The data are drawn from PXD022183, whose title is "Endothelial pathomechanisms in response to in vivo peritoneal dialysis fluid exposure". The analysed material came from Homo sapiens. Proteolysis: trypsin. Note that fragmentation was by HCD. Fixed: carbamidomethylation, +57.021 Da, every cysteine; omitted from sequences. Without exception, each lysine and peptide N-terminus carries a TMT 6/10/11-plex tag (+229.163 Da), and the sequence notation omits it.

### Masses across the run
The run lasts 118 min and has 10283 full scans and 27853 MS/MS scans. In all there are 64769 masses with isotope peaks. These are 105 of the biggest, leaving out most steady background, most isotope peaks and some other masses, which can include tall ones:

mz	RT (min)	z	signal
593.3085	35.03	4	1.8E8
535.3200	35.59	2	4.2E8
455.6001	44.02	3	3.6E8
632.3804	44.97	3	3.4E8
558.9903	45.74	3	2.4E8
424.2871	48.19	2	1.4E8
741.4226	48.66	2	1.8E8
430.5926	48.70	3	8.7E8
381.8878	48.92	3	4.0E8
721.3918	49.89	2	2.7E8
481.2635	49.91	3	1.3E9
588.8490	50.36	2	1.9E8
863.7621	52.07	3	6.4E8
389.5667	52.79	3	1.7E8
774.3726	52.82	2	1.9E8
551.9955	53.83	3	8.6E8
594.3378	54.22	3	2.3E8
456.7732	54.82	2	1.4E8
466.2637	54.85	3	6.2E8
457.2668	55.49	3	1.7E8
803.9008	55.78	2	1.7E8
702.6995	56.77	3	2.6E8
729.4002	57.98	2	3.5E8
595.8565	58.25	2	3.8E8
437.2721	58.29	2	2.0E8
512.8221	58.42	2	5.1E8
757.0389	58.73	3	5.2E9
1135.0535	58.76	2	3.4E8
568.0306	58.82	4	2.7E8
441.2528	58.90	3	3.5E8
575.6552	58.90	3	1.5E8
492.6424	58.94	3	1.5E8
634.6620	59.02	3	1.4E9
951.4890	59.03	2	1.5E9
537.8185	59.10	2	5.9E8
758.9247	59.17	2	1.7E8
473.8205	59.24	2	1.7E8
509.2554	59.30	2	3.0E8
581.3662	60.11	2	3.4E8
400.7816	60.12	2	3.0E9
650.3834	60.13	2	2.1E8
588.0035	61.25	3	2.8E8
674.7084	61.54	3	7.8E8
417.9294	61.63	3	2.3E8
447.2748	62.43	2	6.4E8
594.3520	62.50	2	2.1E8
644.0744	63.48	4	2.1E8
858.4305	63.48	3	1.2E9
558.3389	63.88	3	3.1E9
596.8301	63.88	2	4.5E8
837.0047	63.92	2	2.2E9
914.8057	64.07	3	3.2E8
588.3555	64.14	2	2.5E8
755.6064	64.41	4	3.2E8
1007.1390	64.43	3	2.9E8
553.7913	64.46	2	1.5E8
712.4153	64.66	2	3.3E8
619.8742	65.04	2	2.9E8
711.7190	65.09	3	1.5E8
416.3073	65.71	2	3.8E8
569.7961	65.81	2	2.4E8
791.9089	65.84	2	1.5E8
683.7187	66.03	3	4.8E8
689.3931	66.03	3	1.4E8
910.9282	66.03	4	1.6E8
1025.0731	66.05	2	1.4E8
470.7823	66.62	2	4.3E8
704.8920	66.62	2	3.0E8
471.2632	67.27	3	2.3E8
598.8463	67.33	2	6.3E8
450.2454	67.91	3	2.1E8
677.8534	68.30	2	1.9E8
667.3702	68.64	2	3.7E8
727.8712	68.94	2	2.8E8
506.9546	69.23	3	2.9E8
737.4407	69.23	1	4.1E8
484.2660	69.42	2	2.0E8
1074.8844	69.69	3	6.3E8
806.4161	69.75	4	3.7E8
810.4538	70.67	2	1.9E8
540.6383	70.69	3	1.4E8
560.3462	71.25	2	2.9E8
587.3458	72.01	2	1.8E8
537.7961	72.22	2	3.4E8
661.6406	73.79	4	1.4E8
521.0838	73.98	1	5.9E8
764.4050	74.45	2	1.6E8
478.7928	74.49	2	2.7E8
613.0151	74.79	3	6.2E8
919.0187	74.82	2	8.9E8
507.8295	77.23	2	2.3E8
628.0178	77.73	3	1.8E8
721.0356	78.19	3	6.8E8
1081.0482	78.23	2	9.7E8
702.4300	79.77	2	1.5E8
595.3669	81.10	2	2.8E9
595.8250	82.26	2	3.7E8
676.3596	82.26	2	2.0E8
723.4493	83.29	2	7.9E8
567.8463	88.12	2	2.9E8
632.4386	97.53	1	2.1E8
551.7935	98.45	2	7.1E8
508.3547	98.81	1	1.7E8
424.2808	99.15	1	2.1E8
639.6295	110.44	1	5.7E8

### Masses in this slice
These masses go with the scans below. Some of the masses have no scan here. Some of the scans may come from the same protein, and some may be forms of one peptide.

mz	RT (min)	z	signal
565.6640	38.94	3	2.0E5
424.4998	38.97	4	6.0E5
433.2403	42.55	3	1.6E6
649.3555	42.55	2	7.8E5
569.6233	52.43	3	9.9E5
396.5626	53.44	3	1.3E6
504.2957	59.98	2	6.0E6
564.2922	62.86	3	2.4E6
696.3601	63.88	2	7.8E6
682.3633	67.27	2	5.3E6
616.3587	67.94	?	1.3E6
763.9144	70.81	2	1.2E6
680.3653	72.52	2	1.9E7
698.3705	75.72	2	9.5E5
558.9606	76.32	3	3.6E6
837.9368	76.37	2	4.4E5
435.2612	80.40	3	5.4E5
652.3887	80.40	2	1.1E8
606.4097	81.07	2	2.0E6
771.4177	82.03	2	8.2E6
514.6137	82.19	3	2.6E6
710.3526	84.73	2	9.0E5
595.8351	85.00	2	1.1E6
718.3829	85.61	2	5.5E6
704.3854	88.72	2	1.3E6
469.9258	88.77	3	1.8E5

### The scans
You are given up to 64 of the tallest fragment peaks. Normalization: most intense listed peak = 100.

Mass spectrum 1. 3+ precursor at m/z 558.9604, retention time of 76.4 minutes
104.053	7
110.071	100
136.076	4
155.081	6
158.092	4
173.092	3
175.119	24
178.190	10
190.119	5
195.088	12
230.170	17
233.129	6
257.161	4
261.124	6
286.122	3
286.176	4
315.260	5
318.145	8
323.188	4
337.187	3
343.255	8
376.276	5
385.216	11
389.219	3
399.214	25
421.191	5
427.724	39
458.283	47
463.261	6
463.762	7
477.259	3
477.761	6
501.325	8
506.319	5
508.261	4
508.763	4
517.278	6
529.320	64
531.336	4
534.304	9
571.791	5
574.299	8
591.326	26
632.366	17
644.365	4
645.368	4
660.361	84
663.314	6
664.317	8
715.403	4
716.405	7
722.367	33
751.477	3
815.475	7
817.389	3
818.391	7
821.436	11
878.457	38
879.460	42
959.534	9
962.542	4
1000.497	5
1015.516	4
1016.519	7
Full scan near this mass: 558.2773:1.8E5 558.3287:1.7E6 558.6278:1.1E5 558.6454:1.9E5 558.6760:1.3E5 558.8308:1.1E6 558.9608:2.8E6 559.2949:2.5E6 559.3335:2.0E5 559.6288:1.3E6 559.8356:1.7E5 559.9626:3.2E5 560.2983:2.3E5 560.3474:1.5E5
Suggested sequence: IDAMHGVMGPYVR (prob. 99%)
Source protein: Phosphoglucomutase-like protein 5 (PGM5, Q15124)
Matched peaks:
104.053	7	immonium M
110.071	100	immonium H
136.076	4	immonium Y
155.081	6	GP internal
158.092	4	y1-NH3+
173.092	3	?
175.119	24	y1+
178.190	10	?
190.119	5	?
195.088	12	HG internal
230.170	17	intact tag
233.129	6	PY-CO internal
257.161	4	y2-NH3+
261.124	6	PY internal
286.122	3	MGP internal
286.176	4	?
315.260	5	a1+
318.145	8	GPY internal
323.188	4	?
337.187	3	?
343.255	8	b1+
376.276	5	?
385.216	11	?
389.219	3	?
399.214	25	b5++
421.191	5	?
427.724	39	b6++
458.283	47	b2+
463.261	6	?
463.762	7	?
477.259	3	b7++
477.761	6	?
501.325	8	a3+
506.319	5	?
508.261	4	y9++
508.763	4	y9++ 13C
517.278	6	y4-NH3+
529.320	64	b3+
531.336	4	?
534.304	9	y4+
571.791	5	?
574.299	8	y5-NH3+
591.326	26	y5+
632.366	17	a4+
644.365	4	?
645.368	4	?
660.361	84	b4+
663.314	6	?
664.317	8	?
715.403	4	?
716.405	7	?
722.367	33	y6+
751.477	3	?
815.475	7	?
817.389	3	?
818.391	7	?
821.436	11	y7+
878.457	38	y8+
879.460	42	y8+ 13C
959.534	9	?
962.542	4	?
1000.497	5	?
1015.516	4	y9+
1016.519	7	?

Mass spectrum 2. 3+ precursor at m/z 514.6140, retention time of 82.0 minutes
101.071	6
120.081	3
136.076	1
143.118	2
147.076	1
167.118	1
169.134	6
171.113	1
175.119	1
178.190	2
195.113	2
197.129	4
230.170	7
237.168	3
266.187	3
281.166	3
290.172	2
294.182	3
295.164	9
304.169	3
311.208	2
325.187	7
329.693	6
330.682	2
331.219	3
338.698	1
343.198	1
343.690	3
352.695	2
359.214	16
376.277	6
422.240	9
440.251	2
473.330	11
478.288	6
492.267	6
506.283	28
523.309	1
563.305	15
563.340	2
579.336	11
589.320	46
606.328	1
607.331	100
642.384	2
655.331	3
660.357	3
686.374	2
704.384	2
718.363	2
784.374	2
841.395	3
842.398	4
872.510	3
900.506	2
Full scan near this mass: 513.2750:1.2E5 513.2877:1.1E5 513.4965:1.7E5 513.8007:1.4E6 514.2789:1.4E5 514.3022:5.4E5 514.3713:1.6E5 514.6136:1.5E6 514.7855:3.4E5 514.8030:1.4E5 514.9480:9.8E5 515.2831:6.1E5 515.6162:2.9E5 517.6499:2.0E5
Suggested sequence: FDYEGLDPK (prob. 90%)
Source protein: Phosphoglucomutase-like protein 5 (PGM5, Q15124)
Matched peaks:
101.071	6	?
120.081	3	immonium F
136.076	1	immonium Y
143.118	2	?
147.076	1	?
167.118	1	?
169.134	6	?
171.113	1	?
175.119	1	?
178.190	2	?
195.113	2	?
197.129	4	?
230.170	7	intact tag
237.168	3	y2++
266.187	3	?
281.166	3	?
290.172	2	?
294.182	3	?
295.164	9	?
304.169	3	?
311.208	2	?
325.187	7	?
329.693	6	?
330.682	2	?
331.219	3	?
338.698	1	?
343.198	1	?
343.690	3	?
352.695	2	?
359.214	16	?
376.277	6	y1+
422.240	9	?
440.251	2	?
473.330	11	y2+
478.288	6	?
492.267	6	b2+
506.283	28	?
523.309	1	?
563.305	15	?
563.340	2	?
579.336	11	?
589.320	46	?
606.328	1	?
607.331	100	?
642.384	2	?
655.331	3	b3+
660.357	3	?
686.374	2	?
704.384	2	?
718.363	2	?
784.374	2	b4+
841.395	3	b5+
842.398	4	?
872.510	3	?
900.506	2	?

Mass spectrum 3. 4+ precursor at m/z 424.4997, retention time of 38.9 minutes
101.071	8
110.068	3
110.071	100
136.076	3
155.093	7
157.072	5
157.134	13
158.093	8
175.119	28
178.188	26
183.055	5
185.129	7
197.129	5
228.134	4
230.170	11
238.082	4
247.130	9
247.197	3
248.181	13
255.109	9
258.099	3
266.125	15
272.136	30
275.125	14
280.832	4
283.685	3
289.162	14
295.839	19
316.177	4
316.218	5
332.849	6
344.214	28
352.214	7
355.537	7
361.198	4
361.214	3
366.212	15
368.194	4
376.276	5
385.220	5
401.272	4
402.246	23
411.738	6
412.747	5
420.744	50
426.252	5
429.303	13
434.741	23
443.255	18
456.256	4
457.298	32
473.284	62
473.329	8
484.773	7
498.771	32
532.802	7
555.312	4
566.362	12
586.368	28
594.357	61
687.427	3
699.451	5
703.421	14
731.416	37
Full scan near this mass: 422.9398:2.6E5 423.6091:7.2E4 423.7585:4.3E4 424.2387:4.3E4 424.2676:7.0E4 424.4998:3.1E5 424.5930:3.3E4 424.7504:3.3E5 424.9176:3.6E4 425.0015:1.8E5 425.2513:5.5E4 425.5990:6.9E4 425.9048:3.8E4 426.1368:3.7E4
Suggested sequence: NIHHHQILAINR (prob. 99%)
Source protein: S1 RNA-binding domain-containing protein 1 (SRBD1, Q8N5C6)
Matched peaks:
101.071	8	immonium Q
110.068	3	?
110.071	100	immonium H
136.076	3	?
155.093	7	?
157.072	5	?
157.134	13	LA-CO internal
158.093	8	y1-NH3+
175.119	28	y1+
178.188	26	?
183.055	5	?
185.129	7	LA internal
197.129	5	?
228.134	4	IN internal
230.170	11	intact tag
238.082	4	?
247.130	9	HH-CO internal
247.197	3	?
248.181	13	?
255.109	9	?
258.099	3	?
266.125	15	HQ internal
272.136	30	y2-NH3+
275.125	14	HH internal
280.832	4	?
283.685	3	?
289.162	14	y2+
295.839	19	?
316.177	4	?
316.218	5	a1+
332.849	6	b6+++
344.214	28	b1+
352.214	7	?
355.537	7	?
361.198	4	?
361.214	3	?
366.212	15	b4++
368.194	4	?
376.276	5	?
385.220	5	y3-NH3+
401.272	4	?
402.246	23	y3+
411.738	6	?
412.747	5	?
420.744	50	?
426.252	5	?
429.303	13	a2+
434.741	23	b5++
443.255	18	?
456.256	4	y4-NH3+
457.298	32	b2+
473.284	62	y4+
473.329	8	?
484.773	7	?
498.771	32	b6++
532.802	7	?
555.312	4	b7++
566.362	12	a3+
586.368	28	y5+
594.357	61	b3+
687.427	3	?
699.451	5	y6+
703.421	14	a4+
731.416	37	b4+

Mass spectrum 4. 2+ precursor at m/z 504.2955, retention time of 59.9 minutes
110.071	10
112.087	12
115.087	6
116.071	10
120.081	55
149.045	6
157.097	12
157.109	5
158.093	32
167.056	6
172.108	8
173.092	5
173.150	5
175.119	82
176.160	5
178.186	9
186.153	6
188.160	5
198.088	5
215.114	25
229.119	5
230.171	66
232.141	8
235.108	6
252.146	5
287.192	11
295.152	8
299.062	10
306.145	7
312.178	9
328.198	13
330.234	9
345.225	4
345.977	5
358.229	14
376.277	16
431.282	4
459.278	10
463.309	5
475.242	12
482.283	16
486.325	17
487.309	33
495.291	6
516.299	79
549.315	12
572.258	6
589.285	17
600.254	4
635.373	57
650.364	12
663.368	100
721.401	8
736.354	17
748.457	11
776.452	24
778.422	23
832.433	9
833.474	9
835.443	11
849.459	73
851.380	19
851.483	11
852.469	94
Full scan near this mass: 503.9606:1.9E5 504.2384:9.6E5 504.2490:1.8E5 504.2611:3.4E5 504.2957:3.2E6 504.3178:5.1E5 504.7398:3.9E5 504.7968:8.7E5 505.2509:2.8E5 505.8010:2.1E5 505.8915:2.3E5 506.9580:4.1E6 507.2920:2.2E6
Suggested sequence: GATGFLGR (prob. 99%)
Source protein: NADH dehydrogenase [ubiquinone] 1 alpha subcomplex subunit 9, mitochondrial (NDUFA9, Q16795)
Matched peaks:
110.071	10	?
112.087	12	immonium R-NH3
115.087	6	?
116.071	10	?
120.081	55	immonium F
149.045	6	?
157.097	12	?
157.109	5	y1-H2O+
158.093	32	y1-NH3+
167.056	6	?
172.108	8	?
173.092	5	AT internal
173.150	5	?
175.119	82	y1+
176.160	5	?
178.186	9	?
186.153	6	?
188.160	5	?
198.088	5	?
215.114	25	y2-NH3+
229.119	5	?
230.171	66	intact tag
232.141	8	y2+
235.108	6	?
252.146	5	?
287.192	11	b1+
295.152	8	?
299.062	10	?
306.145	7	TGF internal
312.178	9	?
328.198	13	y3-NH3+
330.234	9	a2+
345.225	4	y3+
345.977	5	?
358.229	14	b2+
376.277	16	?
431.282	4	a3+
459.278	10	b3+
463.309	5	?
475.242	12	?
482.283	16	?
486.325	17	?
487.309	33	?
495.291	6	precursor-H2O++
516.299	79	b4+
549.315	12	y5+
572.258	6	?
589.285	17	?
600.254	4	?
635.373	57	a5+
650.364	12	y6+
663.368	100	b5+
721.401	8	y7+
736.354	17	?
748.457	11	a6+
776.452	24	b6+
778.422	23	?
832.433	9	?
833.474	9	b7+
835.443	11	?
849.459	73	?
851.380	19	?
851.483	11	?
852.469	94	?

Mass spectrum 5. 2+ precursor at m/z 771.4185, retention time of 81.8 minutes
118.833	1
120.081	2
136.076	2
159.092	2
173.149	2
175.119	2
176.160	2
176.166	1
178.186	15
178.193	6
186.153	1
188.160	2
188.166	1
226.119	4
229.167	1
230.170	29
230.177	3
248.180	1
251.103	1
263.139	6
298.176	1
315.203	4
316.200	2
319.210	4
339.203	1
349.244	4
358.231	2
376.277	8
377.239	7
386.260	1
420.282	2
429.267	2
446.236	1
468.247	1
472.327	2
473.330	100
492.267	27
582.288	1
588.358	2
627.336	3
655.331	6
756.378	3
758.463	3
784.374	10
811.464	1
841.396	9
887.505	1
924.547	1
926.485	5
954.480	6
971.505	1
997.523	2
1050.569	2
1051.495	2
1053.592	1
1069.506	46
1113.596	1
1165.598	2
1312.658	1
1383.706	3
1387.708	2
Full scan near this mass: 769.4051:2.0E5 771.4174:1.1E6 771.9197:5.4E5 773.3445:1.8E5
Same neutral mass as scan 2, at another charge and at about the same time. Recurring here: that scan's b2+, b3+, b4+, b5+, y1+ and y2+.
Suggested sequence: FDYEGLDPK (prob. 99%)
Source protein: Phosphoglucomutase-like protein 5 (PGM5, Q15124)
Matched peaks:
118.833	1	?
120.081	2	immonium F
136.076	2	immonium Y
159.092	2	?
173.149	2	?
175.119	2	?
176.160	2	?
176.166	1	?
178.186	15	?
178.193	6	?
186.153	1	?
188.160	2	?
188.166	1	?
226.119	4	?
229.167	1	?
230.170	29	intact tag
230.177	3	?
248.180	1	?
251.103	1	?
263.139	6	?
298.176	1	?
315.203	4	?
316.200	2	?
319.210	4	?
339.203	1	?
349.244	4	a1+
358.231	2	?
376.277	8	y1+
377.239	7	b1+
386.260	1	?
420.282	2	?
429.267	2	?
446.236	1	?
468.247	1	?
472.327	2	?
473.330	100	y2+
492.267	27	b2+
582.288	1	?
588.358	2	y3+
627.336	3	a3+
655.331	6	b3+
756.378	3	a4+
758.463	3	y5+
784.374	10	b4+
811.464	1	?
841.396	9	b5+
887.505	1	y6+
924.547	1	?
926.485	5	a6+
954.480	6	b6+
971.505	1	?
997.523	2	?
1050.569	2	y7+
1051.495	2	b7-H2O+
1053.592	1	?
1069.506	46	b7+
1113.596	1	?
1165.598	2	y8+
1312.658	1	?
1383.706	3	?
1387.708	2	?

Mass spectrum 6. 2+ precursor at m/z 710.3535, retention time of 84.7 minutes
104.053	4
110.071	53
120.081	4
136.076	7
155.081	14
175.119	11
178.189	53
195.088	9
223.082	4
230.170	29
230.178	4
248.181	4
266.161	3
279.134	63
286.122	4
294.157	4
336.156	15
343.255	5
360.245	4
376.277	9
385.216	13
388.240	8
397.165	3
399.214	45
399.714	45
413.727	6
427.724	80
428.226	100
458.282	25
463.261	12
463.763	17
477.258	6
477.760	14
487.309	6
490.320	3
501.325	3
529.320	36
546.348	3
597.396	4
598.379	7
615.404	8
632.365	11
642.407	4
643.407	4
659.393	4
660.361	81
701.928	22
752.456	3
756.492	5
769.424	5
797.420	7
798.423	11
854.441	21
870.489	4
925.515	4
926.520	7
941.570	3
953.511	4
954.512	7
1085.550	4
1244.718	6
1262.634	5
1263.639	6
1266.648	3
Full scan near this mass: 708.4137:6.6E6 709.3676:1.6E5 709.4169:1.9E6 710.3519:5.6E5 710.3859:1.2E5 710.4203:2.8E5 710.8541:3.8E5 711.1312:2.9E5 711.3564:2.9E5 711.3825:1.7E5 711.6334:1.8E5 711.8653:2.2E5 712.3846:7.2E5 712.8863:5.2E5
Against scan 1, the neutral mass is about 255.17 Da lighter. Recurring here: scan 1's b1+, b2+, b3+, b4+, b5++, b6++ and b7++. Moved by the same mass: scan 1's y4+ to 279.134 (y2+ here), y5+ to 336.156 (y3+ here).
Suggested sequence: IDAMHGVMGPY (prob. 99%)
Source protein: Phosphoglucomutase-like protein 5 (PGM5, Q15124)
Matched peaks:
104.053	4	immonium M
110.071	53	immonium H
120.081	4	?
136.076	7	immonium Y
155.081	14	GP internal
175.119	11	?
178.189	53	?
195.088	9	HG internal
223.082	4	?
230.170	29	intact tag
230.178	4	?
248.181	4	?
266.161	3	?
279.134	63	y2+
286.122	4	MGP internal
294.157	4	HGV internal
336.156	15	y3+
343.255	5	b1+
360.245	4	?
376.277	9	?
385.216	13	?
388.240	8	?
397.165	3	AMHG internal
399.214	45	b5++
399.714	45	b5++ 13C
413.727	6	?
427.724	80	b6++
428.226	100	?
458.282	25	b2+
463.261	12	?
463.763	17	?
477.258	6	b7++
477.760	14	?
487.309	6	?
490.320	3	?
501.325	3	a3+
529.320	36	b3+
546.348	3	?
597.396	4	?
598.379	7	?
615.404	8	?
632.365	11	a4+
642.407	4	?
643.407	4	?
659.393	4	?
660.361	81	b4+
701.928	22	?
752.456	3	?
756.492	5	?
769.424	5	a5+
797.420	7	b5+
798.423	11	?
854.441	21	b6+
870.489	4	?
925.515	4	a7+
926.520	7	?
941.570	3	?
953.511	4	b7+
954.512	7	?
1085.550	4	?
1244.718	6	?
1262.634	5	?
1263.639	6	?
1266.648	3	?

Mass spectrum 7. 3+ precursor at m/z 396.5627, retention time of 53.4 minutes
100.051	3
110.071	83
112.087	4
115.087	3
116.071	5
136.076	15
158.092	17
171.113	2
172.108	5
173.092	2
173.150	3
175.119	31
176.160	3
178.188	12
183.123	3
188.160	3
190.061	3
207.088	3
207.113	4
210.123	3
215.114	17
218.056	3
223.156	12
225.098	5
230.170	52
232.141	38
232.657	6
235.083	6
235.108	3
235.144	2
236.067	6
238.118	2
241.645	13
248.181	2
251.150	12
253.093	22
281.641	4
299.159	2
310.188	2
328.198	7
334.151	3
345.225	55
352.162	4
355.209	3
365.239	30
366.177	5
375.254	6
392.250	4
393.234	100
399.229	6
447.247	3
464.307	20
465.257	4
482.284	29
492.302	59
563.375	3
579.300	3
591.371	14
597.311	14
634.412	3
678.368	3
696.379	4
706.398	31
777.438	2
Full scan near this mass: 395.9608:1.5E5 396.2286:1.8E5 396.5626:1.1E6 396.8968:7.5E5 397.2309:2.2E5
Suggested sequence: YVVN(deam)HLGR (prob. 99%)
Source protein: NADH dehydrogenase [ubiquinone] 1 alpha subcomplex subunit 9, mitochondrial (NDUFA9, Q16795)
Matched peaks:
100.051	3	?
110.071	83	immonium H
112.087	4	immonium R-NH3
115.087	3	?
116.071	5	?
136.076	15	immonium Y
158.092	17	y1-NH3+
171.113	2	LG internal
172.108	5	?
173.092	2	?
173.150	3	?
175.119	31	y1+
176.160	3	?
178.188	12	?
183.123	3	?
188.160	3	?
190.061	3	?
207.088	3	?
207.113	4	?
210.123	3	?
215.114	17	y2-NH3+
218.056	3	?
223.156	12	HL-CO internal
225.098	5	N(deam)H-CO internal
230.170	52	intact tag
232.141	38	y2+
232.657	6	?
235.083	6	?
235.108	3	?
235.144	2	?
236.067	6	?
238.118	2	?
241.645	13	y4++
248.181	2	?
251.150	12	HL internal
253.093	22	N(deam)H internal
281.641	4	?
299.159	2	y5++
310.188	2	?
328.198	7	y3-NH3+
334.151	3	?
345.225	55	y3+
352.162	4	VN(deam)H internal
355.209	3	?
365.239	30	a1+
366.177	5	N(deam)HL internal
375.254	6	?
392.250	4	?
393.234	100	b1+
399.229	6	?
447.247	3	?
464.307	20	a2+
465.257	4	y4-NH3+
482.284	29	y4+
492.302	59	b2+
563.375	3	a3+
579.300	3	?
591.371	14	b3+
597.311	14	y5+
634.412	3	?
678.368	3	?
696.379	4	y6+
706.398	31	b4+
777.438	2	?

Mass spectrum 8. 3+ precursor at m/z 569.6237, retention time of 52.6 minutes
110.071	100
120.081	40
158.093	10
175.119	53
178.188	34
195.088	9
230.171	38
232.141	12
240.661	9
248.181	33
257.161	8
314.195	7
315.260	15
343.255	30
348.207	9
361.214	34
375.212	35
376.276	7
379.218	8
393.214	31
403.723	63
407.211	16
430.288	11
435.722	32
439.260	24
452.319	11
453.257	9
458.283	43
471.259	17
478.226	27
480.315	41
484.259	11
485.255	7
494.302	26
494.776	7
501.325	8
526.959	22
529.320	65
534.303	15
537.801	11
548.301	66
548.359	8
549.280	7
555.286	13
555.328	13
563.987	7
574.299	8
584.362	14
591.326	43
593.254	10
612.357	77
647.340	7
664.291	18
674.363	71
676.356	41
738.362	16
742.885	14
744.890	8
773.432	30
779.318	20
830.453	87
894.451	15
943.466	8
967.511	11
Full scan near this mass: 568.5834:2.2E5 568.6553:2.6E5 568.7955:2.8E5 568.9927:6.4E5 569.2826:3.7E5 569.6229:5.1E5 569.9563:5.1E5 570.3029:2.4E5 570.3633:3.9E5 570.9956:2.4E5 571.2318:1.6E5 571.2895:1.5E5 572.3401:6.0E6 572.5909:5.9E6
Compared with scan 1, the neutral mass is about 31.99 Da heavier. Recurring here: scan 1's b1+, b2+, b3+, y1+, y4+ and y5+.
Suggested sequence: IDAM(ox)HGVM(ox)GPYVR (prob. 99%)
Source protein: Phosphoglucomutase-like protein 5 (PGM5, Q15124)
Matched peaks:
110.071	100	immonium H
120.081	40	?
158.093	10	y1-NH3+
175.119	53	y1+
178.188	34	?
195.088	9	?
230.171	38	intact tag
232.141	12	?
240.661	9	?
248.181	33	?
257.161	8	y2-NH3+
314.195	7	?
315.260	15	a1+
343.255	30	b1+
348.207	9	?
361.214	34	?
375.212	35	?
376.276	7	?
379.218	8	?
393.214	31	?
403.723	63	?
407.211	16	b5++
430.288	11	a2+
435.722	32	b6++
439.260	24	?
452.319	11	?
453.257	9	?
458.283	43	b2+
471.259	17	?
478.226	27	?
480.315	41	?
484.259	11	?
485.255	7	b7++
494.302	26	?
494.776	7	?
501.325	8	a3+
526.959	22	?
529.320	65	b3+
534.303	15	y4+
537.801	11	?
548.301	66	?
548.359	8	?
549.280	7	?
555.286	13	?
555.328	13	?
563.987	7	?
574.299	8	y5-NH3+
584.362	14	?
591.326	43	y5+
593.254	10	?
612.357	77	b4-CH4SO+
647.340	7	?
664.291	18	?
674.363	71	y6-CH4SO+
676.356	41	b4+
738.362	16	y6+
742.885	14	?
744.890	8	?
773.432	30	y7-CH4SO+
779.318	20	?
830.453	87	y8-CH4SO+
894.451	15	y8+
943.466	8	?
967.511	11	y9-CH4SO+

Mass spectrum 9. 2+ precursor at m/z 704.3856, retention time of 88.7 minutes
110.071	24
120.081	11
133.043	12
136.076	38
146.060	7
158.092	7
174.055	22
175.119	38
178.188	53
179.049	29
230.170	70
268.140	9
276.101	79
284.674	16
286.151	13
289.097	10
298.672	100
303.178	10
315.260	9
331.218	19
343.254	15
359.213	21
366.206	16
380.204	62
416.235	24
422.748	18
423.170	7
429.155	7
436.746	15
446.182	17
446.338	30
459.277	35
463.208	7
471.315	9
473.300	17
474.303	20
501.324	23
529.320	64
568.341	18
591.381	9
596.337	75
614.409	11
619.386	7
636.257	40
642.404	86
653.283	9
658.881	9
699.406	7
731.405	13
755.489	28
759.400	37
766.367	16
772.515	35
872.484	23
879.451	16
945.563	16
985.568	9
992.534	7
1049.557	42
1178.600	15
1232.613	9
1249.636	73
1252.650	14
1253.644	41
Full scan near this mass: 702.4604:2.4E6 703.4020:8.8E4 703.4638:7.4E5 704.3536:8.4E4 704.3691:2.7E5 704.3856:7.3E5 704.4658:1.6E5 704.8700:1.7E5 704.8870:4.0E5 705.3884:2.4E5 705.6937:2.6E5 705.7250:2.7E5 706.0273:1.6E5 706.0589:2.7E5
Suggested sequence: EGLLLW(kyn)CQR (prob. 90%)
Source protein: Alpha-actinin-1 (ACTN1, P12814) (or a close relative)
Matched peaks:
110.071	24	?
120.081	11	?
133.043	12	immonium C(cam)
136.076	38	?
146.060	7	?
158.092	7	y1-NH3+
174.055	22	?
175.119	38	y1+
178.188	53	?
179.049	29	?
230.170	70	intact tag
268.140	9	?
276.101	79	?
284.674	16	?
286.151	13	y2-NH3+
289.097	10	?
298.672	100	?
303.178	10	y2+
315.260	9	?
331.218	19	a1+
343.254	15	?
359.213	21	b1+
366.206	16	?
380.204	62	?
416.235	24	b2+
422.748	18	?
423.170	7	?
429.155	7	?
436.746	15	?
446.182	17	y3-NH3+
446.338	30	?
459.277	35	?
463.208	7	y3+
471.315	9	?
473.300	17	?
474.303	20	?
501.324	23	a3+
529.320	64	b3+
568.341	18	?
591.381	9	?
596.337	75	?
614.409	11	a4+
619.386	7	?
636.257	40	y4-NH3+
642.404	86	b4+
653.283	9	y4+
658.881	9	?
699.406	7	?
731.405	13	?
755.489	28	b5+
759.400	37	?
766.367	16	y5+
772.515	35	?
872.484	23	?
879.451	16	y6+
945.563	16	b6+
985.568	9	?
992.534	7	y7+
1049.557	42	y8+
1178.600	15	?
1232.613	9	?
1249.636	73	?
1252.650	14	?
1253.644	41	?

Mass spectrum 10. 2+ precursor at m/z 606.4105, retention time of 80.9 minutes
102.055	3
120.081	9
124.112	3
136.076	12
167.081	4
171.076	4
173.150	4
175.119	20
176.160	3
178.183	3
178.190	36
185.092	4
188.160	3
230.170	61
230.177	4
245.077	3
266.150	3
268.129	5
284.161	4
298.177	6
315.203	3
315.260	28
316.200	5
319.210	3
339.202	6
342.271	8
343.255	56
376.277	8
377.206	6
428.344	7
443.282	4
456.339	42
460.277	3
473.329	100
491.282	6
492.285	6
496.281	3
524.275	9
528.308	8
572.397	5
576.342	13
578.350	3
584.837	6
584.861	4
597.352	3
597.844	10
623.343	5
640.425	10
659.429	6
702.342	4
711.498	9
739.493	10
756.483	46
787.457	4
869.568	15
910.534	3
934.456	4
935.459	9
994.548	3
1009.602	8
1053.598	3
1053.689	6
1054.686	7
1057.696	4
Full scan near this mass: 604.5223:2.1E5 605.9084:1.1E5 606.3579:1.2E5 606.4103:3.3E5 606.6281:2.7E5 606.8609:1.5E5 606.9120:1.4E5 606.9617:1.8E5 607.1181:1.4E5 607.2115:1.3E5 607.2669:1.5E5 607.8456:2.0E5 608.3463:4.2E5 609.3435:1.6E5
Suggested sequence: ILPSVPK (prob. 99%)
Source protein: Prostaglandin G/H synthase 1 (PTGS1, P23219)
Matched peaks:
102.055	3	?
120.081	9	?
124.112	3	?
136.076	12	?
167.081	4	PS-H2O internal
171.076	4	?
173.150	4	?
175.119	20	?
176.160	3	?
178.183	3	?
178.190	36	?
185.092	4	PS internal
188.160	3	?
230.170	61	intact tag
230.177	4	?
245.077	3	?
266.150	3	PSV-H2O internal
268.129	5	?
284.161	4	PSV internal
298.177	6	LPS internal
315.203	3	?
315.260	28	a1+
316.200	5	?
319.210	3	?
339.202	6	?
342.271	8	?
343.255	56	b1+
376.277	8	y1+
377.206	6	?
428.344	7	a2+
443.282	4	?
456.339	42	b2+
460.277	3	?
473.329	100	y2+
491.282	6	?
492.285	6	?
496.281	3	?
524.275	9	?
528.308	8	?
572.397	5	y3+
576.342	13	?
578.350	3	?
584.837	6	?
584.861	4	?
597.352	3	?
597.844	10	?
623.343	5	?
640.425	10	b4+
659.429	6	y4+
702.342	4	?
711.498	9	a5+
739.493	10	b5+
756.483	46	y5+
787.457	4	?
869.568	15	y6+
910.534	3	?
934.456	4	?
935.459	9	?
994.548	3	?
1009.602	8	?
1053.598	3	?
1053.689	6	?
1054.686	7	?
1057.696	4	?

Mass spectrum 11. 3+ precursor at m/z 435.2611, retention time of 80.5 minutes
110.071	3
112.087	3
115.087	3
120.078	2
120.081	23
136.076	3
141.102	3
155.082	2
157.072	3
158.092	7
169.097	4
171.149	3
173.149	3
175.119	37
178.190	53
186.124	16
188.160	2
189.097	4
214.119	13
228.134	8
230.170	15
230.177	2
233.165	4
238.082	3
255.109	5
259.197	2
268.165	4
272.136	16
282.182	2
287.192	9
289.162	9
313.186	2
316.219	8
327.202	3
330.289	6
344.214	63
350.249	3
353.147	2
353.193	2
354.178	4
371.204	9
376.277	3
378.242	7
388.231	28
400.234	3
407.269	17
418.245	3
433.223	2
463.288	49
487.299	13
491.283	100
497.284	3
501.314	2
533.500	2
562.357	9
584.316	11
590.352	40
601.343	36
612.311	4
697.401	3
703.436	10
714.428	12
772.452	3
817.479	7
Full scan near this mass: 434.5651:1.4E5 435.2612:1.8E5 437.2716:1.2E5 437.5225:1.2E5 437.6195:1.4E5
Suggested sequence: NFVINVVNR (prob. 99%)
Source protein: Collagen alpha-2(VI) chain (COL6A2, P12110)
Matched peaks:
110.071	3	?
112.087	3	immonium R-NH3
115.087	3	?
120.078	2	?
120.081	23	immonium F
136.076	3	?
141.102	3	?
155.082	2	?
157.072	3	?
158.092	7	y1-NH3+
169.097	4	?
171.149	3	?
173.149	3	?
175.119	37	y1+
178.190	53	?
186.124	16	NV-CO internal
188.160	2	?
189.097	4	?
214.119	13	NV internal
228.134	8	IN internal
230.170	15	intact tag
230.177	2	?
233.165	4	?
238.082	3	?
255.109	5	?
259.197	2	?
268.165	4	?
272.136	16	y2-NH3+
282.182	2	?
287.192	9	?
289.162	9	y2+
313.186	2	NVV internal
316.219	8	a1+
327.202	3	VIN internal
330.289	6	?
344.214	63	b1+
350.249	3	?
353.147	2	?
353.193	2	?
354.178	4	?
371.204	9	y3-NH3+
376.277	3	?
378.242	7	?
388.231	28	y3+
400.234	3	?
407.269	17	?
418.245	3	?
433.223	2	?
463.288	49	a2+
487.299	13	y4+
491.283	100	b2+
497.284	3	?
501.314	2	?
533.500	2	?
562.357	9	a3+
584.316	11	y5-NH3+
590.352	40	b3+
601.343	36	y5+
612.311	4	?
697.401	3	y6-NH3+
703.436	10	b4+
714.428	12	y6+
772.452	3	?
817.479	7	b5+

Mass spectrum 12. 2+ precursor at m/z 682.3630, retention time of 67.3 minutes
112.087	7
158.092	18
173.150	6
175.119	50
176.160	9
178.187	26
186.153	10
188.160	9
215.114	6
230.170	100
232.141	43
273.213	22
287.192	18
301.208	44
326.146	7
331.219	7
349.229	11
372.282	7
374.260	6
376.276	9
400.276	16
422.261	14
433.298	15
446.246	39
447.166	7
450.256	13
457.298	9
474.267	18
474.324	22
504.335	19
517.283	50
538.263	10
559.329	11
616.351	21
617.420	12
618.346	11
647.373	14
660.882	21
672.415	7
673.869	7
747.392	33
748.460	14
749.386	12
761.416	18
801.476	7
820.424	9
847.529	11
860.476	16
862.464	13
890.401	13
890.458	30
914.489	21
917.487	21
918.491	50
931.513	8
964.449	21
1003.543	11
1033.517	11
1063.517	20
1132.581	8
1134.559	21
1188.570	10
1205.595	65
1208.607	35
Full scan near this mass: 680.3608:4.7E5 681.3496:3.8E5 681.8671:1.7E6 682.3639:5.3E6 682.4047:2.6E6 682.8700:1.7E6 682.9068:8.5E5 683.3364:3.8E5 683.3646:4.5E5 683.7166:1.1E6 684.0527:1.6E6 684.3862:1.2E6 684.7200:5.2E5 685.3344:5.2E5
Suggested sequence: AVGW(kyn)NELEGR (prob. 90%)
Source protein: Pterin-4-alpha-carbinolamine dehydratase (PCBD1, P61457)
Matched peaks:
112.087	7	immonium R-NH3
158.092	18	y1-NH3+
173.150	6	?
175.119	50	y1+
176.160	9	?
178.187	26	?
186.153	10	?
188.160	9	?
215.114	6	y2-NH3+
230.170	100	intact tag
232.141	43	y2+
273.213	22	a1+
287.192	18	?
301.208	44	b1+
326.146	7	?
331.219	7	?
349.229	11	?
372.282	7	a2+
374.260	6	?
376.276	9	?
400.276	16	b2+
422.261	14	?
433.298	15	?
446.246	39	?
447.166	7	?
450.256	13	?
457.298	9	b3+
474.267	18	y4+
474.324	22	?
504.335	19	?
517.283	50	?
538.263	10	?
559.329	11	?
616.351	21	?
617.420	12	?
618.346	11	?
647.373	14	b4+
660.882	21	?
672.415	7	?
673.869	7	?
747.392	33	?
748.460	14	?
749.386	12	?
761.416	18	b5+
801.476	7	?
820.424	9	?
847.529	11	?
860.476	16	?
862.464	13	a6+
890.401	13	y7-NH3+
890.458	30	b6+
914.489	21	?
917.487	21	?
918.491	50	?
931.513	8	?
964.449	21	y8+
1003.543	11	b7+
1033.517	11	?
1063.517	20	y9+
1132.581	8	b8+
1134.559	21	?
1188.570	10	?
1205.595	65	?
1208.607	35	?

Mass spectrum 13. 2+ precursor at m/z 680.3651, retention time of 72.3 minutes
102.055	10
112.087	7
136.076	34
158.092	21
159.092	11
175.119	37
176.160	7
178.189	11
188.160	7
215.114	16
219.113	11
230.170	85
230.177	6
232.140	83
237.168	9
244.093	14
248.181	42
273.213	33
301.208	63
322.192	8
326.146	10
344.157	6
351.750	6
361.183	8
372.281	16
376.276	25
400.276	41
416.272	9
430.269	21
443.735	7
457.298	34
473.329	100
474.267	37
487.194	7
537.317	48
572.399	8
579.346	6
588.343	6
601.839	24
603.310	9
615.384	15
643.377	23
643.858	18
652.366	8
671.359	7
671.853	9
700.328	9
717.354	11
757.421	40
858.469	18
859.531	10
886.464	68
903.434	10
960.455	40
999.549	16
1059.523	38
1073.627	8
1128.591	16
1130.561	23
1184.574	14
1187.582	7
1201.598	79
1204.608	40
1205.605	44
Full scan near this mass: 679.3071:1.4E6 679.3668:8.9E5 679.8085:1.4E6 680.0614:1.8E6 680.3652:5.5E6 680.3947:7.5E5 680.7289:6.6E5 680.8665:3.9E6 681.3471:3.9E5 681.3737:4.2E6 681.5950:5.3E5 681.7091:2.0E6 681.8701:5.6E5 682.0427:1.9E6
Against scan 12, this peptide measures about 4.00 Da lighter. The peaks in common include that scan's b1+, b2+, b3+, y1+, y2+ and y4+. Shifted by that mass: that scan's b4+ to 643.377, b5+ to 757.421, b6+ to 886.464, b7+ to 999.549, b8+ to 1128.591.
Suggested sequence: AVGWNELEGR (prob. 99%)
Source protein: Pterin-4-alpha-carbinolamine dehydratase (PCBD1, P61457)
Matched peaks:
102.055	10	immonium E
112.087	7	immonium R-NH3
136.076	34	?
158.092	21	y1-NH3+
159.092	11	immonium W
175.119	37	y1+
176.160	7	?
178.189	11	?
188.160	7	?
215.114	16	y2-NH3+
219.113	11	?
230.170	85	intact tag
230.177	6	?
232.140	83	y2+
237.168	9	?
244.093	14	NE internal
248.181	42	?
273.213	33	a1+
301.208	63	b1+
322.192	8	?
326.146	10	?
344.157	6	y3-NH3+
351.750	6	?
361.183	8	y3+
372.281	16	a2+
376.276	25	?
400.276	41	b2+
416.272	9	?
430.269	21	?
443.735	7	?
457.298	34	b3+
473.329	100	?
474.267	37	y4+
487.194	7	GWNE internal
537.317	48	?
572.399	8	?
579.346	6	?
588.343	6	?
601.839	24	?
603.310	9	y5+
615.384	15	a4+
643.377	23	b4+
643.858	18	?
652.366	8	?
671.359	7	precursor-H2O++
671.853	9	precursor-NH3++
700.328	9	y6-NH3+
717.354	11	y6+
757.421	40	b5+
858.469	18	a6+
859.531	10	?
886.464	68	b6+
903.434	10	y7+
960.455	40	y8+
999.549	16	b7+
1059.523	38	y9+
1073.627	8	?
1128.591	16	b8+
1130.561	23	?
1184.574	14	?
1187.582	7	?
1201.598	79	?
1204.608	40	?
1205.605	44	?

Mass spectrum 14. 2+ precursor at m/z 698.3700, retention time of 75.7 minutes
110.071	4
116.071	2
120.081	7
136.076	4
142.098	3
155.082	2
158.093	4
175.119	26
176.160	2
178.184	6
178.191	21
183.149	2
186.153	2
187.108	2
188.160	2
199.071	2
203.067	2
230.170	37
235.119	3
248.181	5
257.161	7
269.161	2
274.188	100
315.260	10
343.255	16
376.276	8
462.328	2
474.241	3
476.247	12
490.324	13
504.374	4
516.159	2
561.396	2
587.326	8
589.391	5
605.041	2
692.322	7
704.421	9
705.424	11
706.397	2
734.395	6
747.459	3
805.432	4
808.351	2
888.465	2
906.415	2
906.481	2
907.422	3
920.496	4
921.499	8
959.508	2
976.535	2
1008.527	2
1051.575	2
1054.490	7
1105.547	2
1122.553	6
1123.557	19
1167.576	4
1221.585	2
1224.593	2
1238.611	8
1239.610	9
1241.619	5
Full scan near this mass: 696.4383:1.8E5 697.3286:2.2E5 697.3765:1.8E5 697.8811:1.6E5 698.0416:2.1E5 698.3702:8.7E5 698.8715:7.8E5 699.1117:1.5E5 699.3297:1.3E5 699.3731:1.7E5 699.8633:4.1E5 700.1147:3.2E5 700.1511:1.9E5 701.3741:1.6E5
Suggested sequence: LFVDTDSDVR (prob. 99%)
Source protein: Uridine-cytidine kinase 1 (UCK1, Q9HA47)
Matched peaks:
110.071	4	?
116.071	2	?
120.081	7	immonium F
136.076	4	?
142.098	3	?
155.082	2	?
158.093	4	y1-NH3+
175.119	26	y1+
176.160	2	?
178.184	6	?
178.191	21	?
183.149	2	?
186.153	2	?
187.108	2	?
188.160	2	?
199.071	2	?
203.067	2	DS internal
230.170	37	intact tag
235.119	3	?
248.181	5	?
257.161	7	y2-NH3+
269.161	2	?
274.188	100	y2+
315.260	10	a1+
343.255	16	b1+
376.276	8	?
462.328	2	a2+
474.241	3	?
476.247	12	y4+
490.324	13	b2+
504.374	4	?
516.159	2	?
561.396	2	a3+
587.326	8	?
589.391	5	b3+
605.041	2	?
692.322	7	y6+
704.421	9	b4+
705.424	11	?
706.397	2	?
734.395	6	?
747.459	3	?
805.432	4	?
808.351	2	?
888.465	2	?
906.415	2	y8+
906.481	2	?
907.422	3	?
920.496	4	b6+
921.499	8	?
959.508	2	?
976.535	2	?
1008.527	2	?
1051.575	2	?
1054.490	7	?
1105.547	2	?
1122.553	6	b8+
1123.557	19	?
1167.576	4	?
1221.585	2	?
1224.593	2	?
1238.611	8	?
1239.610	9	?
1241.619	5	?

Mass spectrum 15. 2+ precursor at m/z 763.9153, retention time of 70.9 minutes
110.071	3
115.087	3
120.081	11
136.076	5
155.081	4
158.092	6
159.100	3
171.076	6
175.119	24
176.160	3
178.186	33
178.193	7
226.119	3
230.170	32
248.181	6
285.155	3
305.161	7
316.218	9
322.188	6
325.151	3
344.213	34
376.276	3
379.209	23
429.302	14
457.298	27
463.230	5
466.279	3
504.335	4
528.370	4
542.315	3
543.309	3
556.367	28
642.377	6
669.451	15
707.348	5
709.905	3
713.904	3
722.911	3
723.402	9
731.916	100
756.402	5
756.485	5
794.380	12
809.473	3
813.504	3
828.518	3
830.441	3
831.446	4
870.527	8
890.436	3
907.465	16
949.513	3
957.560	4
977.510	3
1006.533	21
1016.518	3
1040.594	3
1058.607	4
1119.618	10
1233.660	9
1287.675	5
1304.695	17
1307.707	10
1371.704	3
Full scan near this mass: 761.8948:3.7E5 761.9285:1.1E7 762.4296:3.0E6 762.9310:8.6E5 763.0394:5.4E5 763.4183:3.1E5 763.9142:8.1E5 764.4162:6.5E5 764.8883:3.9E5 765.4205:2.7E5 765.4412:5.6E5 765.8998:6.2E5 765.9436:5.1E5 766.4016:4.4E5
Suggested sequence: NIVLSGGSTM(ox)FR (prob. 99%)
Source protein: Actin-related protein 3 (ACTR3, P61158)
Matched peaks:
110.071	3	?
115.087	3	?
120.081	11	immonium F
136.076	5	?
155.081	4	?
158.092	6	y1-NH3+
159.100	3	?
171.076	6	?
175.119	24	y1+
176.160	3	?
178.186	33	?
178.193	7	?
226.119	3	?
230.170	32	intact tag
248.181	6	?
285.155	3	?
305.161	7	y2-NH3+
316.218	9	a1+
322.188	6	y2+
325.151	3	?
344.213	34	b1+
376.276	3	?
379.209	23	?
429.302	14	a2+
457.298	27	b2+
463.230	5	?
466.279	3	?
504.335	4	?
528.370	4	a3+
542.315	3	?
543.309	3	?
556.367	28	b3+
642.377	6	?
669.451	15	b4+
707.348	5	y7-CH4SO+
709.905	3	?
713.904	3	?
722.911	3	?
723.402	9	?
731.916	100	precursor-CH4SO++
756.402	5	?
756.485	5	b5+
794.380	12	y8-CH4SO+
809.473	3	?
813.504	3	b6+
828.518	3	?
830.441	3	?
831.446	4	?
870.527	8	b7+
890.436	3	?
907.465	16	y9-CH4SO+
949.513	3	?
957.560	4	b8+
977.510	3	?
1006.533	21	y10-CH4SO+
1016.518	3	?
1040.594	3	b9-H2O+
1058.607	4	b9+
1119.618	10	y11-CH4SO+
1233.660	9	?
1287.675	5	?
1304.695	17	?
1307.707	10	?
1371.704	3	?

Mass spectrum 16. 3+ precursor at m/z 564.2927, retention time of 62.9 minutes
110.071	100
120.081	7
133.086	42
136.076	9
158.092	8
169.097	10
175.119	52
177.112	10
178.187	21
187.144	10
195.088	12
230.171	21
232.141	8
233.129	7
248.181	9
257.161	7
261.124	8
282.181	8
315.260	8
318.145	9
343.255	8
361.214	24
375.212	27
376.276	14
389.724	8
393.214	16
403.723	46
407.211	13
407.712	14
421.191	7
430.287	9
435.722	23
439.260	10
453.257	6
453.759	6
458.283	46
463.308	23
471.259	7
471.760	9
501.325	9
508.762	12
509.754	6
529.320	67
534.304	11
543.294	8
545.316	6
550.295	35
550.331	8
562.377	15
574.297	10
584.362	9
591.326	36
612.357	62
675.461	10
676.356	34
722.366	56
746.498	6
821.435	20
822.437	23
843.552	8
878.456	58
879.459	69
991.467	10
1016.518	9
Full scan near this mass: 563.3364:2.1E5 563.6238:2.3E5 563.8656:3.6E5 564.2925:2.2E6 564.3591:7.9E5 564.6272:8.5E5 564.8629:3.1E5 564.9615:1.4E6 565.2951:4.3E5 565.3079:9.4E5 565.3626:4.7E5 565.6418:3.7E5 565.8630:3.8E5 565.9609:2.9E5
Relative to scan 8, this peptide measures about 15.99 Da lighter. Shared peaks include scan 8's b2+, b3+, b4+, b5++, b6++, y1+, y4+ and y5+. Shifted by that mass: scan 8's y6+ to 722.366, y8+ to 878.456.
Suggested sequence: IDAM(ox)HGVMGPYVR (prob. 99%)
Source protein: Phosphoglucomutase-like protein 5 (PGM5, Q15124)
Matched peaks:
110.071	100	immonium H
120.081	7	?
133.086	42	?
136.076	9	immonium Y
158.092	8	y1-NH3+
169.097	10	?
175.119	52	y1+
177.112	10	?
178.187	21	?
187.144	10	?
195.088	12	HG internal
230.171	21	intact tag
232.141	8	?
233.129	7	PY-CO internal
248.181	9	?
257.161	7	y2-NH3+
261.124	8	PY internal
282.181	8	?
315.260	8	a1+
318.145	9	GPY internal
343.255	8	b1+
361.214	24	?
375.212	27	?
376.276	14	?
389.724	8	?
393.214	16	?
403.723	46	?
407.211	13	b5++
407.712	14	?
421.191	7	?
430.287	9	a2+
435.722	23	b6++
439.260	10	?
453.257	6	?
453.759	6	?
458.283	46	b2+
463.308	23	?
471.259	7	?
471.760	9	?
501.325	9	a3+
508.762	12	?
509.754	6	?
529.320	67	b3+
534.304	11	y4+
543.294	8	?
545.316	6	?
550.295	35	?
550.331	8	?
562.377	15	?
574.297	10	y5-NH3+
584.362	9	?
591.326	36	y5+
612.357	62	b4-CH4SO+
675.461	10	?
676.356	34	b4+
722.366	56	y6+
746.498	6	?
821.435	20	y7+
822.437	23	?
843.552	8	?
878.456	58	y8+
879.459	69	?
991.467	10	?
1016.518	9	?

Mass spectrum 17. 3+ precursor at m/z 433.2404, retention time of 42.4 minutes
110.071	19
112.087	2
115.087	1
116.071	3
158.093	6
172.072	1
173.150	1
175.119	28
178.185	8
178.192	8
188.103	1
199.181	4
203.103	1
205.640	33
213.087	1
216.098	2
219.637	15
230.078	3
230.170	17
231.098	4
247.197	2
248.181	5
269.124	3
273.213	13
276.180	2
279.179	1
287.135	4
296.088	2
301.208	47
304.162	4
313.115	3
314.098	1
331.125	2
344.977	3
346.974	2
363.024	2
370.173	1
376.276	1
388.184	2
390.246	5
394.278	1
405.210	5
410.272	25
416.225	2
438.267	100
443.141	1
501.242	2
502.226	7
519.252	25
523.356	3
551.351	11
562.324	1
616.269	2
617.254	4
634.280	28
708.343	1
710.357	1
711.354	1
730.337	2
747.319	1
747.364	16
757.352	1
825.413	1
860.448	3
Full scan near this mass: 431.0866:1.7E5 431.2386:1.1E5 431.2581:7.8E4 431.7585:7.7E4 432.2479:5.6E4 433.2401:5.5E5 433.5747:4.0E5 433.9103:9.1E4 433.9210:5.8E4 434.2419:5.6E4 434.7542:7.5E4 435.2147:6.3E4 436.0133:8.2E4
Suggested sequence: AHLLDNTER (prob. 99%)
Source protein: Vesicle transport through interaction with t-SNAREs homolog 1A (VTI1A, Q96AJ9)
Matched peaks:
110.071	19	immonium H
112.087	2	immonium R-NH3
115.087	1	?
116.071	3	?
158.093	6	y1-NH3+
172.072	1	?
173.150	1	?
175.119	28	y1+
178.185	8	?
178.192	8	?
188.103	1	NT-CO internal
199.181	4	?
203.103	1	TE-CO internal
205.640	33	?
213.087	1	TE-H2O internal
216.098	2	NT internal
219.637	15	b2++
230.078	3	DN internal
230.170	17	intact tag
231.098	4	TE internal
247.197	2	?
248.181	5	?
269.124	3	?
273.213	13	a1+
276.180	2	b3++
279.179	1	?
287.135	4	y2-NH3+
296.088	2	?
301.208	47	b1+
304.162	4	y2+
313.115	3	DNT-H2O internal
314.098	1	?
331.125	2	DNT internal
344.977	3	?
346.974	2	?
363.024	2	?
370.173	1	?
376.276	1	?
388.184	2	y3-NH3+
390.246	5	?
394.278	1	?
405.210	5	y3+
410.272	25	a2+
416.225	2	?
438.267	100	b2+
443.141	1	?
501.242	2	y4-H2O+
502.226	7	y4-NH3+
519.252	25	y4+
523.356	3	a3+
551.351	11	b3+
562.324	1	?
616.269	2	y5-H2O+
617.254	4	y5-NH3+
634.280	28	y5+
708.343	1	?
710.357	1	?
711.354	1	?
730.337	2	y6-NH3+
747.319	1	?
747.364	16	y6+
757.352	1	?
825.413	1	?
860.448	3	y7+

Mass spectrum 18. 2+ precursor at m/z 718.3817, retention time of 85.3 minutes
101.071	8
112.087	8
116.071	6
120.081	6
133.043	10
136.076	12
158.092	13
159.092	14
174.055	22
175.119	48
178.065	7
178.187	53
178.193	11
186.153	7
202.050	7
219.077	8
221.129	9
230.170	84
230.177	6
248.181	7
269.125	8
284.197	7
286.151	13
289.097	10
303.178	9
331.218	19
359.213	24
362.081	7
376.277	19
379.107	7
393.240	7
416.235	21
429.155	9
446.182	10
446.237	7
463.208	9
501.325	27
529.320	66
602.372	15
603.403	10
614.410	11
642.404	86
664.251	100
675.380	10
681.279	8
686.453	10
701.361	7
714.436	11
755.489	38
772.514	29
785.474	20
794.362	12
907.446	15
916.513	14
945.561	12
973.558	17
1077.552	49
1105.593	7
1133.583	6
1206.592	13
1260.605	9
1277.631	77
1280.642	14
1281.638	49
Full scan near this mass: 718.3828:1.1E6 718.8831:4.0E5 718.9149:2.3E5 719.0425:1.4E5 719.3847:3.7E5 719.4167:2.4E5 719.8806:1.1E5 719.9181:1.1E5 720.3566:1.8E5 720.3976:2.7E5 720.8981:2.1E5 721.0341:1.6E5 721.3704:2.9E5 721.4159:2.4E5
Relative to scan 9, the neutral mass is about 27.99 Da heavier. Shared peaks include scan 9's b1+, b2+, b3+, b4+, b5+, y1+, y2+ and y3+. Moved by the same mass: scan 9's b6+ to 973.558, y4+ to 681.279, y5+ to 794.362, y6+ to 907.446, y8+ to 1077.552.
Suggested sequence: EGLLLW(diox)CQR (prob. 90%)
Source protein: Alpha-actinin-1 (ACTN1, P12814) (or a close relative)
Matched peaks:
101.071	8	immonium Q
112.087	8	immonium R-NH3
116.071	6	?
120.081	6	?
133.043	10	immonium C(cam)
136.076	12	?
158.092	13	y1-NH3+
159.092	14	immonium W
174.055	22	?
175.119	48	y1+
178.065	7	?
178.187	53	?
178.193	11	?
186.153	7	?
202.050	7	?
219.077	8	?
221.129	9	?
230.170	84	intact tag
230.177	6	?
248.181	7	?
269.125	8	?
284.197	7	GLL internal
286.151	13	y2-NH3+
289.097	10	CQ internal
303.178	9	y2+
331.218	19	a1+
359.213	24	b1+
362.081	7	?
376.277	19	?
379.107	7	W(diox)C internal
393.240	7	?
416.235	21	b2+
429.155	9	?
446.182	10	y3-NH3+
446.237	7	?
463.208	9	y3+
501.325	27	a3+
529.320	66	b3+
602.372	15	?
603.403	10	?
614.410	11	a4+
642.404	86	b4+
664.251	100	y4-NH3+
675.380	10	?
681.279	8	y4+
686.453	10	?
701.361	7	?
714.436	11	?
755.489	38	b5+
772.514	29	?
785.474	20	?
794.362	12	y5+
907.446	15	y6+
916.513	14	?
945.561	12	a6+
973.558	17	b6+
1077.552	49	y8+
1105.593	7	a7+
1133.583	6	b7+
1206.592	13	?
1260.605	9	?
1277.631	77	?
1280.642	14	?
1281.638	49	?

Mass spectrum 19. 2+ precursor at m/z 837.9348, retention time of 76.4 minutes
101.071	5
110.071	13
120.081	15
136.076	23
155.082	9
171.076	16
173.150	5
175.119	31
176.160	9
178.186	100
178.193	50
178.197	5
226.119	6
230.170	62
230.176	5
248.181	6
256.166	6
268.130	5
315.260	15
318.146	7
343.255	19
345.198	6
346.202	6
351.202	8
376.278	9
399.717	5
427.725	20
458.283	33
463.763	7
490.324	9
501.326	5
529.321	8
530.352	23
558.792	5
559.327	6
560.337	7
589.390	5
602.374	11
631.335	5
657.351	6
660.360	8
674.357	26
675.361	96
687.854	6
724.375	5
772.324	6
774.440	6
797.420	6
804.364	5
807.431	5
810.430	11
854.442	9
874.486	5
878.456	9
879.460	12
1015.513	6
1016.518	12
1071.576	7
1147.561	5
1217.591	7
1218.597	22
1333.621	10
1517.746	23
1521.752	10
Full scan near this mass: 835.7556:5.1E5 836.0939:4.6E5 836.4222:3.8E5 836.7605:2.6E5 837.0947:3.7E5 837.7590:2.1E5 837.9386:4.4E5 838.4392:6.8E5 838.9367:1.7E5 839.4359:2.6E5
Same neutral mass as scan 1, in a different charge state and at about the same time. Shared peaks include that scan's b1+, b2+, b3+, b4+, b6++, y1+, y8+ and y9+.
Suggested sequence: IDAMHGVMGPYVR (prob. 99%)
Source protein: Phosphoglucomutase-like protein 5 (PGM5, Q15124)
Matched peaks:
101.071	5	?
110.071	13	immonium H
120.081	15	?
136.076	23	immonium Y
155.082	9	?
171.076	16	?
173.150	5	?
175.119	31	y1+
176.160	9	?
178.186	100	?
178.193	50	?
178.197	5	?
226.119	6	?
230.170	62	intact tag
230.176	5	?
248.181	6	?
256.166	6	?
268.130	5	?
315.260	15	a1+
318.146	7	GPY internal
343.255	19	b1+
345.198	6	?
346.202	6	?
351.202	8	?
376.278	9	?
399.717	5	?
427.725	20	b6++
458.283	33	b2+
463.763	7	?
490.324	9	?
501.326	5	a3+
529.321	8	b3+
530.352	23	?
558.792	5	?
559.327	6	?
560.337	7	?
589.390	5	?
602.374	11	?
631.335	5	?
657.351	6	?
660.360	8	b4+
674.357	26	?
675.361	96	?
687.854	6	?
724.375	5	?
772.324	6	?
774.440	6	?
797.420	6	b5+
804.364	5	?
807.431	5	?
810.430	11	?
854.442	9	b6+
874.486	5	?
878.456	9	y8+
879.460	12	?
1015.513	6	y9+
1016.518	12	?
1071.576	7	?
1147.561	5	?
1217.591	7	y11+
1218.597	22	?
1333.621	10	?
1517.746	23	?
1521.752	10	?

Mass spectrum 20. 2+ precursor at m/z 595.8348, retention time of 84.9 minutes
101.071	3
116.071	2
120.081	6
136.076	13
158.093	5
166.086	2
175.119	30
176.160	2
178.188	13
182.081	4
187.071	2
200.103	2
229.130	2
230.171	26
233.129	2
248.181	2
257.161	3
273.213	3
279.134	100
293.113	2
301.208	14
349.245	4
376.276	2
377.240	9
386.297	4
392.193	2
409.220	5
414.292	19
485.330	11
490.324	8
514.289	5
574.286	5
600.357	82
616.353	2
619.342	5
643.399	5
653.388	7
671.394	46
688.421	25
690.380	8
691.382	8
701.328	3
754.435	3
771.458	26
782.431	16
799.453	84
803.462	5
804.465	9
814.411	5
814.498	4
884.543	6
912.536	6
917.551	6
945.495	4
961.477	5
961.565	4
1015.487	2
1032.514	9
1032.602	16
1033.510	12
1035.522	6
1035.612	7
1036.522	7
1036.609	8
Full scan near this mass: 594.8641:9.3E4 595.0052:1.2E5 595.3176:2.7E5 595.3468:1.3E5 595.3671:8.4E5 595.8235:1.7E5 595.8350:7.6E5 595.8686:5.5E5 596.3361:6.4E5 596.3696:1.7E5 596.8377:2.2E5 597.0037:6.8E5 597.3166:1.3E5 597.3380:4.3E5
Suggested sequence: ALADAQIPY (prob. 99%)
Source protein: Sterol carrier protein 2 (SCP2, P22307)
Matched peaks:
101.071	3	immonium Q
116.071	2	?
120.081	6	?
136.076	13	immonium Y
158.093	5	?
166.086	2	?
175.119	30	?
176.160	2	?
178.188	13	?
182.081	4	y1+
187.071	2	AD internal
200.103	2	AQ internal
229.130	2	?
230.171	26	intact tag
233.129	2	?
248.181	2	?
257.161	3	?
273.213	3	a1+
279.134	100	y2+
293.113	2	?
301.208	14	b1+
349.245	4	?
376.276	2	?
377.240	9	?
386.297	4	a2+
392.193	2	?
409.220	5	?
414.292	19	b2+
485.330	11	b3+
490.324	8	?
514.289	5	?
574.286	5	y5-NH3+
600.357	82	b4+
616.353	2	?
619.342	5	?
643.399	5	a5+
653.388	7	b5-H2O+
671.394	46	b5+
688.421	25	?
690.380	8	?
691.382	8	?
701.328	3	?
754.435	3	?
771.458	26	a6+
782.431	16	b6-NH3+
799.453	84	b6+
803.462	5	?
804.465	9	?
814.411	5	?
814.498	4	?
884.543	6	a7+
912.536	6	b7+
917.551	6	?
945.495	4	?
961.477	5	?
961.565	4	?
1015.487	2	?
1032.514	9	?
1032.602	16	?
1033.510	12	?
1035.522	6	?
1035.612	7	?
1036.522	7	?
1036.609	8	?

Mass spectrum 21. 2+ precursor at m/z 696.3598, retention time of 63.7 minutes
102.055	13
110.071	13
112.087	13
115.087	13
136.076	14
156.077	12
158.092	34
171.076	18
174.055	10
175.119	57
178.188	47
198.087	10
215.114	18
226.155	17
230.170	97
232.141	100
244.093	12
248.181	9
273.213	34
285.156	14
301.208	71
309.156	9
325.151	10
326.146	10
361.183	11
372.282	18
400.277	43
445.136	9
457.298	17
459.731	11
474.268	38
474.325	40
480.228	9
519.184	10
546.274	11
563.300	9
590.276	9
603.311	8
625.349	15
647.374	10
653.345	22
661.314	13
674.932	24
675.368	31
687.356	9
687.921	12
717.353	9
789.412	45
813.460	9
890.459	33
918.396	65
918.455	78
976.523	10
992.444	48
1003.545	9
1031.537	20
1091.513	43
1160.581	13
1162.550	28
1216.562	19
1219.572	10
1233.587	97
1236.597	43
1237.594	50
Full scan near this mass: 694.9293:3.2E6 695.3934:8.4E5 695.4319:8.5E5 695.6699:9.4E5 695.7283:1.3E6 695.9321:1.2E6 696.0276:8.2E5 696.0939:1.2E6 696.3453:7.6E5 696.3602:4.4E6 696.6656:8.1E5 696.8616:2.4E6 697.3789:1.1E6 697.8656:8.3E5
Compared with scan 13, this peptide measures about 31.99 Da heavier. Shared peaks include scan 13's b2+, b3+, y1+, y2+, y3+, y4+, y5+ and y6+. Moved by the same mass: that scan's b4+ to 675.368, b5+ to 789.412, b6+ to 918.455, b7+ to 1031.537, b8+ to 1160.581.
Suggested sequence: AVGW(diox)NELEGR (prob. 90%)
Source protein: Pterin-4-alpha-carbinolamine dehydratase (PCBD1, P61457)
Matched peaks:
102.055	13	immonium E
110.071	13	?
112.087	13	immonium R-NH3
115.087	13	?
136.076	14	?
156.077	12	?
158.092	34	y1-NH3+
171.076	18	?
174.055	10	?
175.119	57	y1+
178.188	47	?
198.087	10	?
215.114	18	y2-NH3+
226.155	17	?
230.170	97	intact tag
232.141	100	y2+
244.093	12	NE internal
248.181	9	?
273.213	34	a1+
285.156	14	?
301.208	71	b1+
309.156	9	?
325.151	10	?
326.146	10	?
361.183	11	y3+
372.282	18	a2+
400.277	43	b2+
445.136	9	?
457.298	17	b3+
459.731	11	?
474.268	38	y4+
474.325	40	?
480.228	9	?
519.184	10	GW(diox)NE internal
546.274	11	?
563.300	9	?
590.276	9	?
603.311	8	y5+
625.349	15	?
647.374	10	a4+
653.345	22	?
661.314	13	?
674.932	24	?
675.368	31	b4+
687.356	9	precursor-H2O++
687.921	12	?
717.353	9	y6+
789.412	45	b5+
813.460	9	?
890.459	33	a6+
918.396	65	y7-NH3+
918.455	78	b6+
976.523	10	?
992.444	48	y8+
1003.545	9	a7+
1031.537	20	b7+
1091.513	43	y9+
1160.581	13	b8+
1162.550	28	?
1216.562	19	?
1219.572	10	?
1233.587	97	?
1236.597	43	?
1237.594	50	?

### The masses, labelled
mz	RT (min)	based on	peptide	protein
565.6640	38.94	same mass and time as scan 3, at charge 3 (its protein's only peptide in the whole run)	NIHHHQILAINR	SRBD1 (rests on one peptide)
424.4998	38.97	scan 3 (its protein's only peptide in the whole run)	NIHHHQILAINR	SRBD1 (rests on one peptide)
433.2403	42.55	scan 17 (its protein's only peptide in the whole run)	AHLLDNTER	VTI1A (rests on one peptide)
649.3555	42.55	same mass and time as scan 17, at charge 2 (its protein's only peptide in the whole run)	AHLLDNTER	VTI1A (rests on one peptide)
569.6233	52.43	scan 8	IDAM(ox)HGVM(ox)GPYVR	PGM5
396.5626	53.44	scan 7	YVVN(deam)HLGR	NDUFA9
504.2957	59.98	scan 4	GATGFLGR	NDUFA9
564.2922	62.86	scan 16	IDAM(ox)HGVMGPYVR	PGM5
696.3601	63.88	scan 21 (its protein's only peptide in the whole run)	AVGW(diox)NELEGR	PCBD1 (rests on one peptide)
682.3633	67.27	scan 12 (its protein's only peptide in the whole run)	AVGW(kyn)NELEGR	PCBD1 (rests on one peptide)
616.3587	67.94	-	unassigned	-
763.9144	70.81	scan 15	NIVLSGGSTM(ox)FR	ACTR3
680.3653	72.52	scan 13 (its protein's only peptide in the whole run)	AVGWNELEGR	PCBD1 (rests on one peptide)
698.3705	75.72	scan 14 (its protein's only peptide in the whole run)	LFVDTDSDVR	UCK1 (rests on one peptide)
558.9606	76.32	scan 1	IDAMHGVMGPYVR	PGM5
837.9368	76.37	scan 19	IDAMHGVMGPYVR	PGM5
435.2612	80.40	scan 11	NFVINVVNR	COL6A2
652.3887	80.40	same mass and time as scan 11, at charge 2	NFVINVVNR	COL6A2
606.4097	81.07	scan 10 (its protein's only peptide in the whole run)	ILPSVPK	PTGS1 (rests on one peptide)
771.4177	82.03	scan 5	FDYEGLDPK	PGM5
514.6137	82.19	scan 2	FDYEGLDPK	PGM5
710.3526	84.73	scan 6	IDAMHGVMGPY	PGM5
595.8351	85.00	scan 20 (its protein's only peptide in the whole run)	ALADAQIPY	SCP2 (rests on one peptide)
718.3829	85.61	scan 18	EGLLLW(diox)CQR	ACTN1 (or a close relative)
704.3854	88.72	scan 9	EGLLLW(kyn)CQR	ACTN1 (or a close relative)
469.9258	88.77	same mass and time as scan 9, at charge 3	EGLLLW(kyn)CQR	ACTN1 (or a close relative)

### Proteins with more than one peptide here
- Scans 1, 2, 5, 6, 8, 16 and 19: 3 peptides of Phosphoglucomutase-like protein 5 (PGM5, Q15124). These scans cover residues 227-239 and 433-441 of its 567 residues.
- Scans 4 and 7: 2 peptides of NADH dehydrogenase [ubiquinone] 1 alpha subcomplex subunit 9, mitochondrial (NDUFA9, Q16795). These scans cover residues 60-75 of its 377 residues.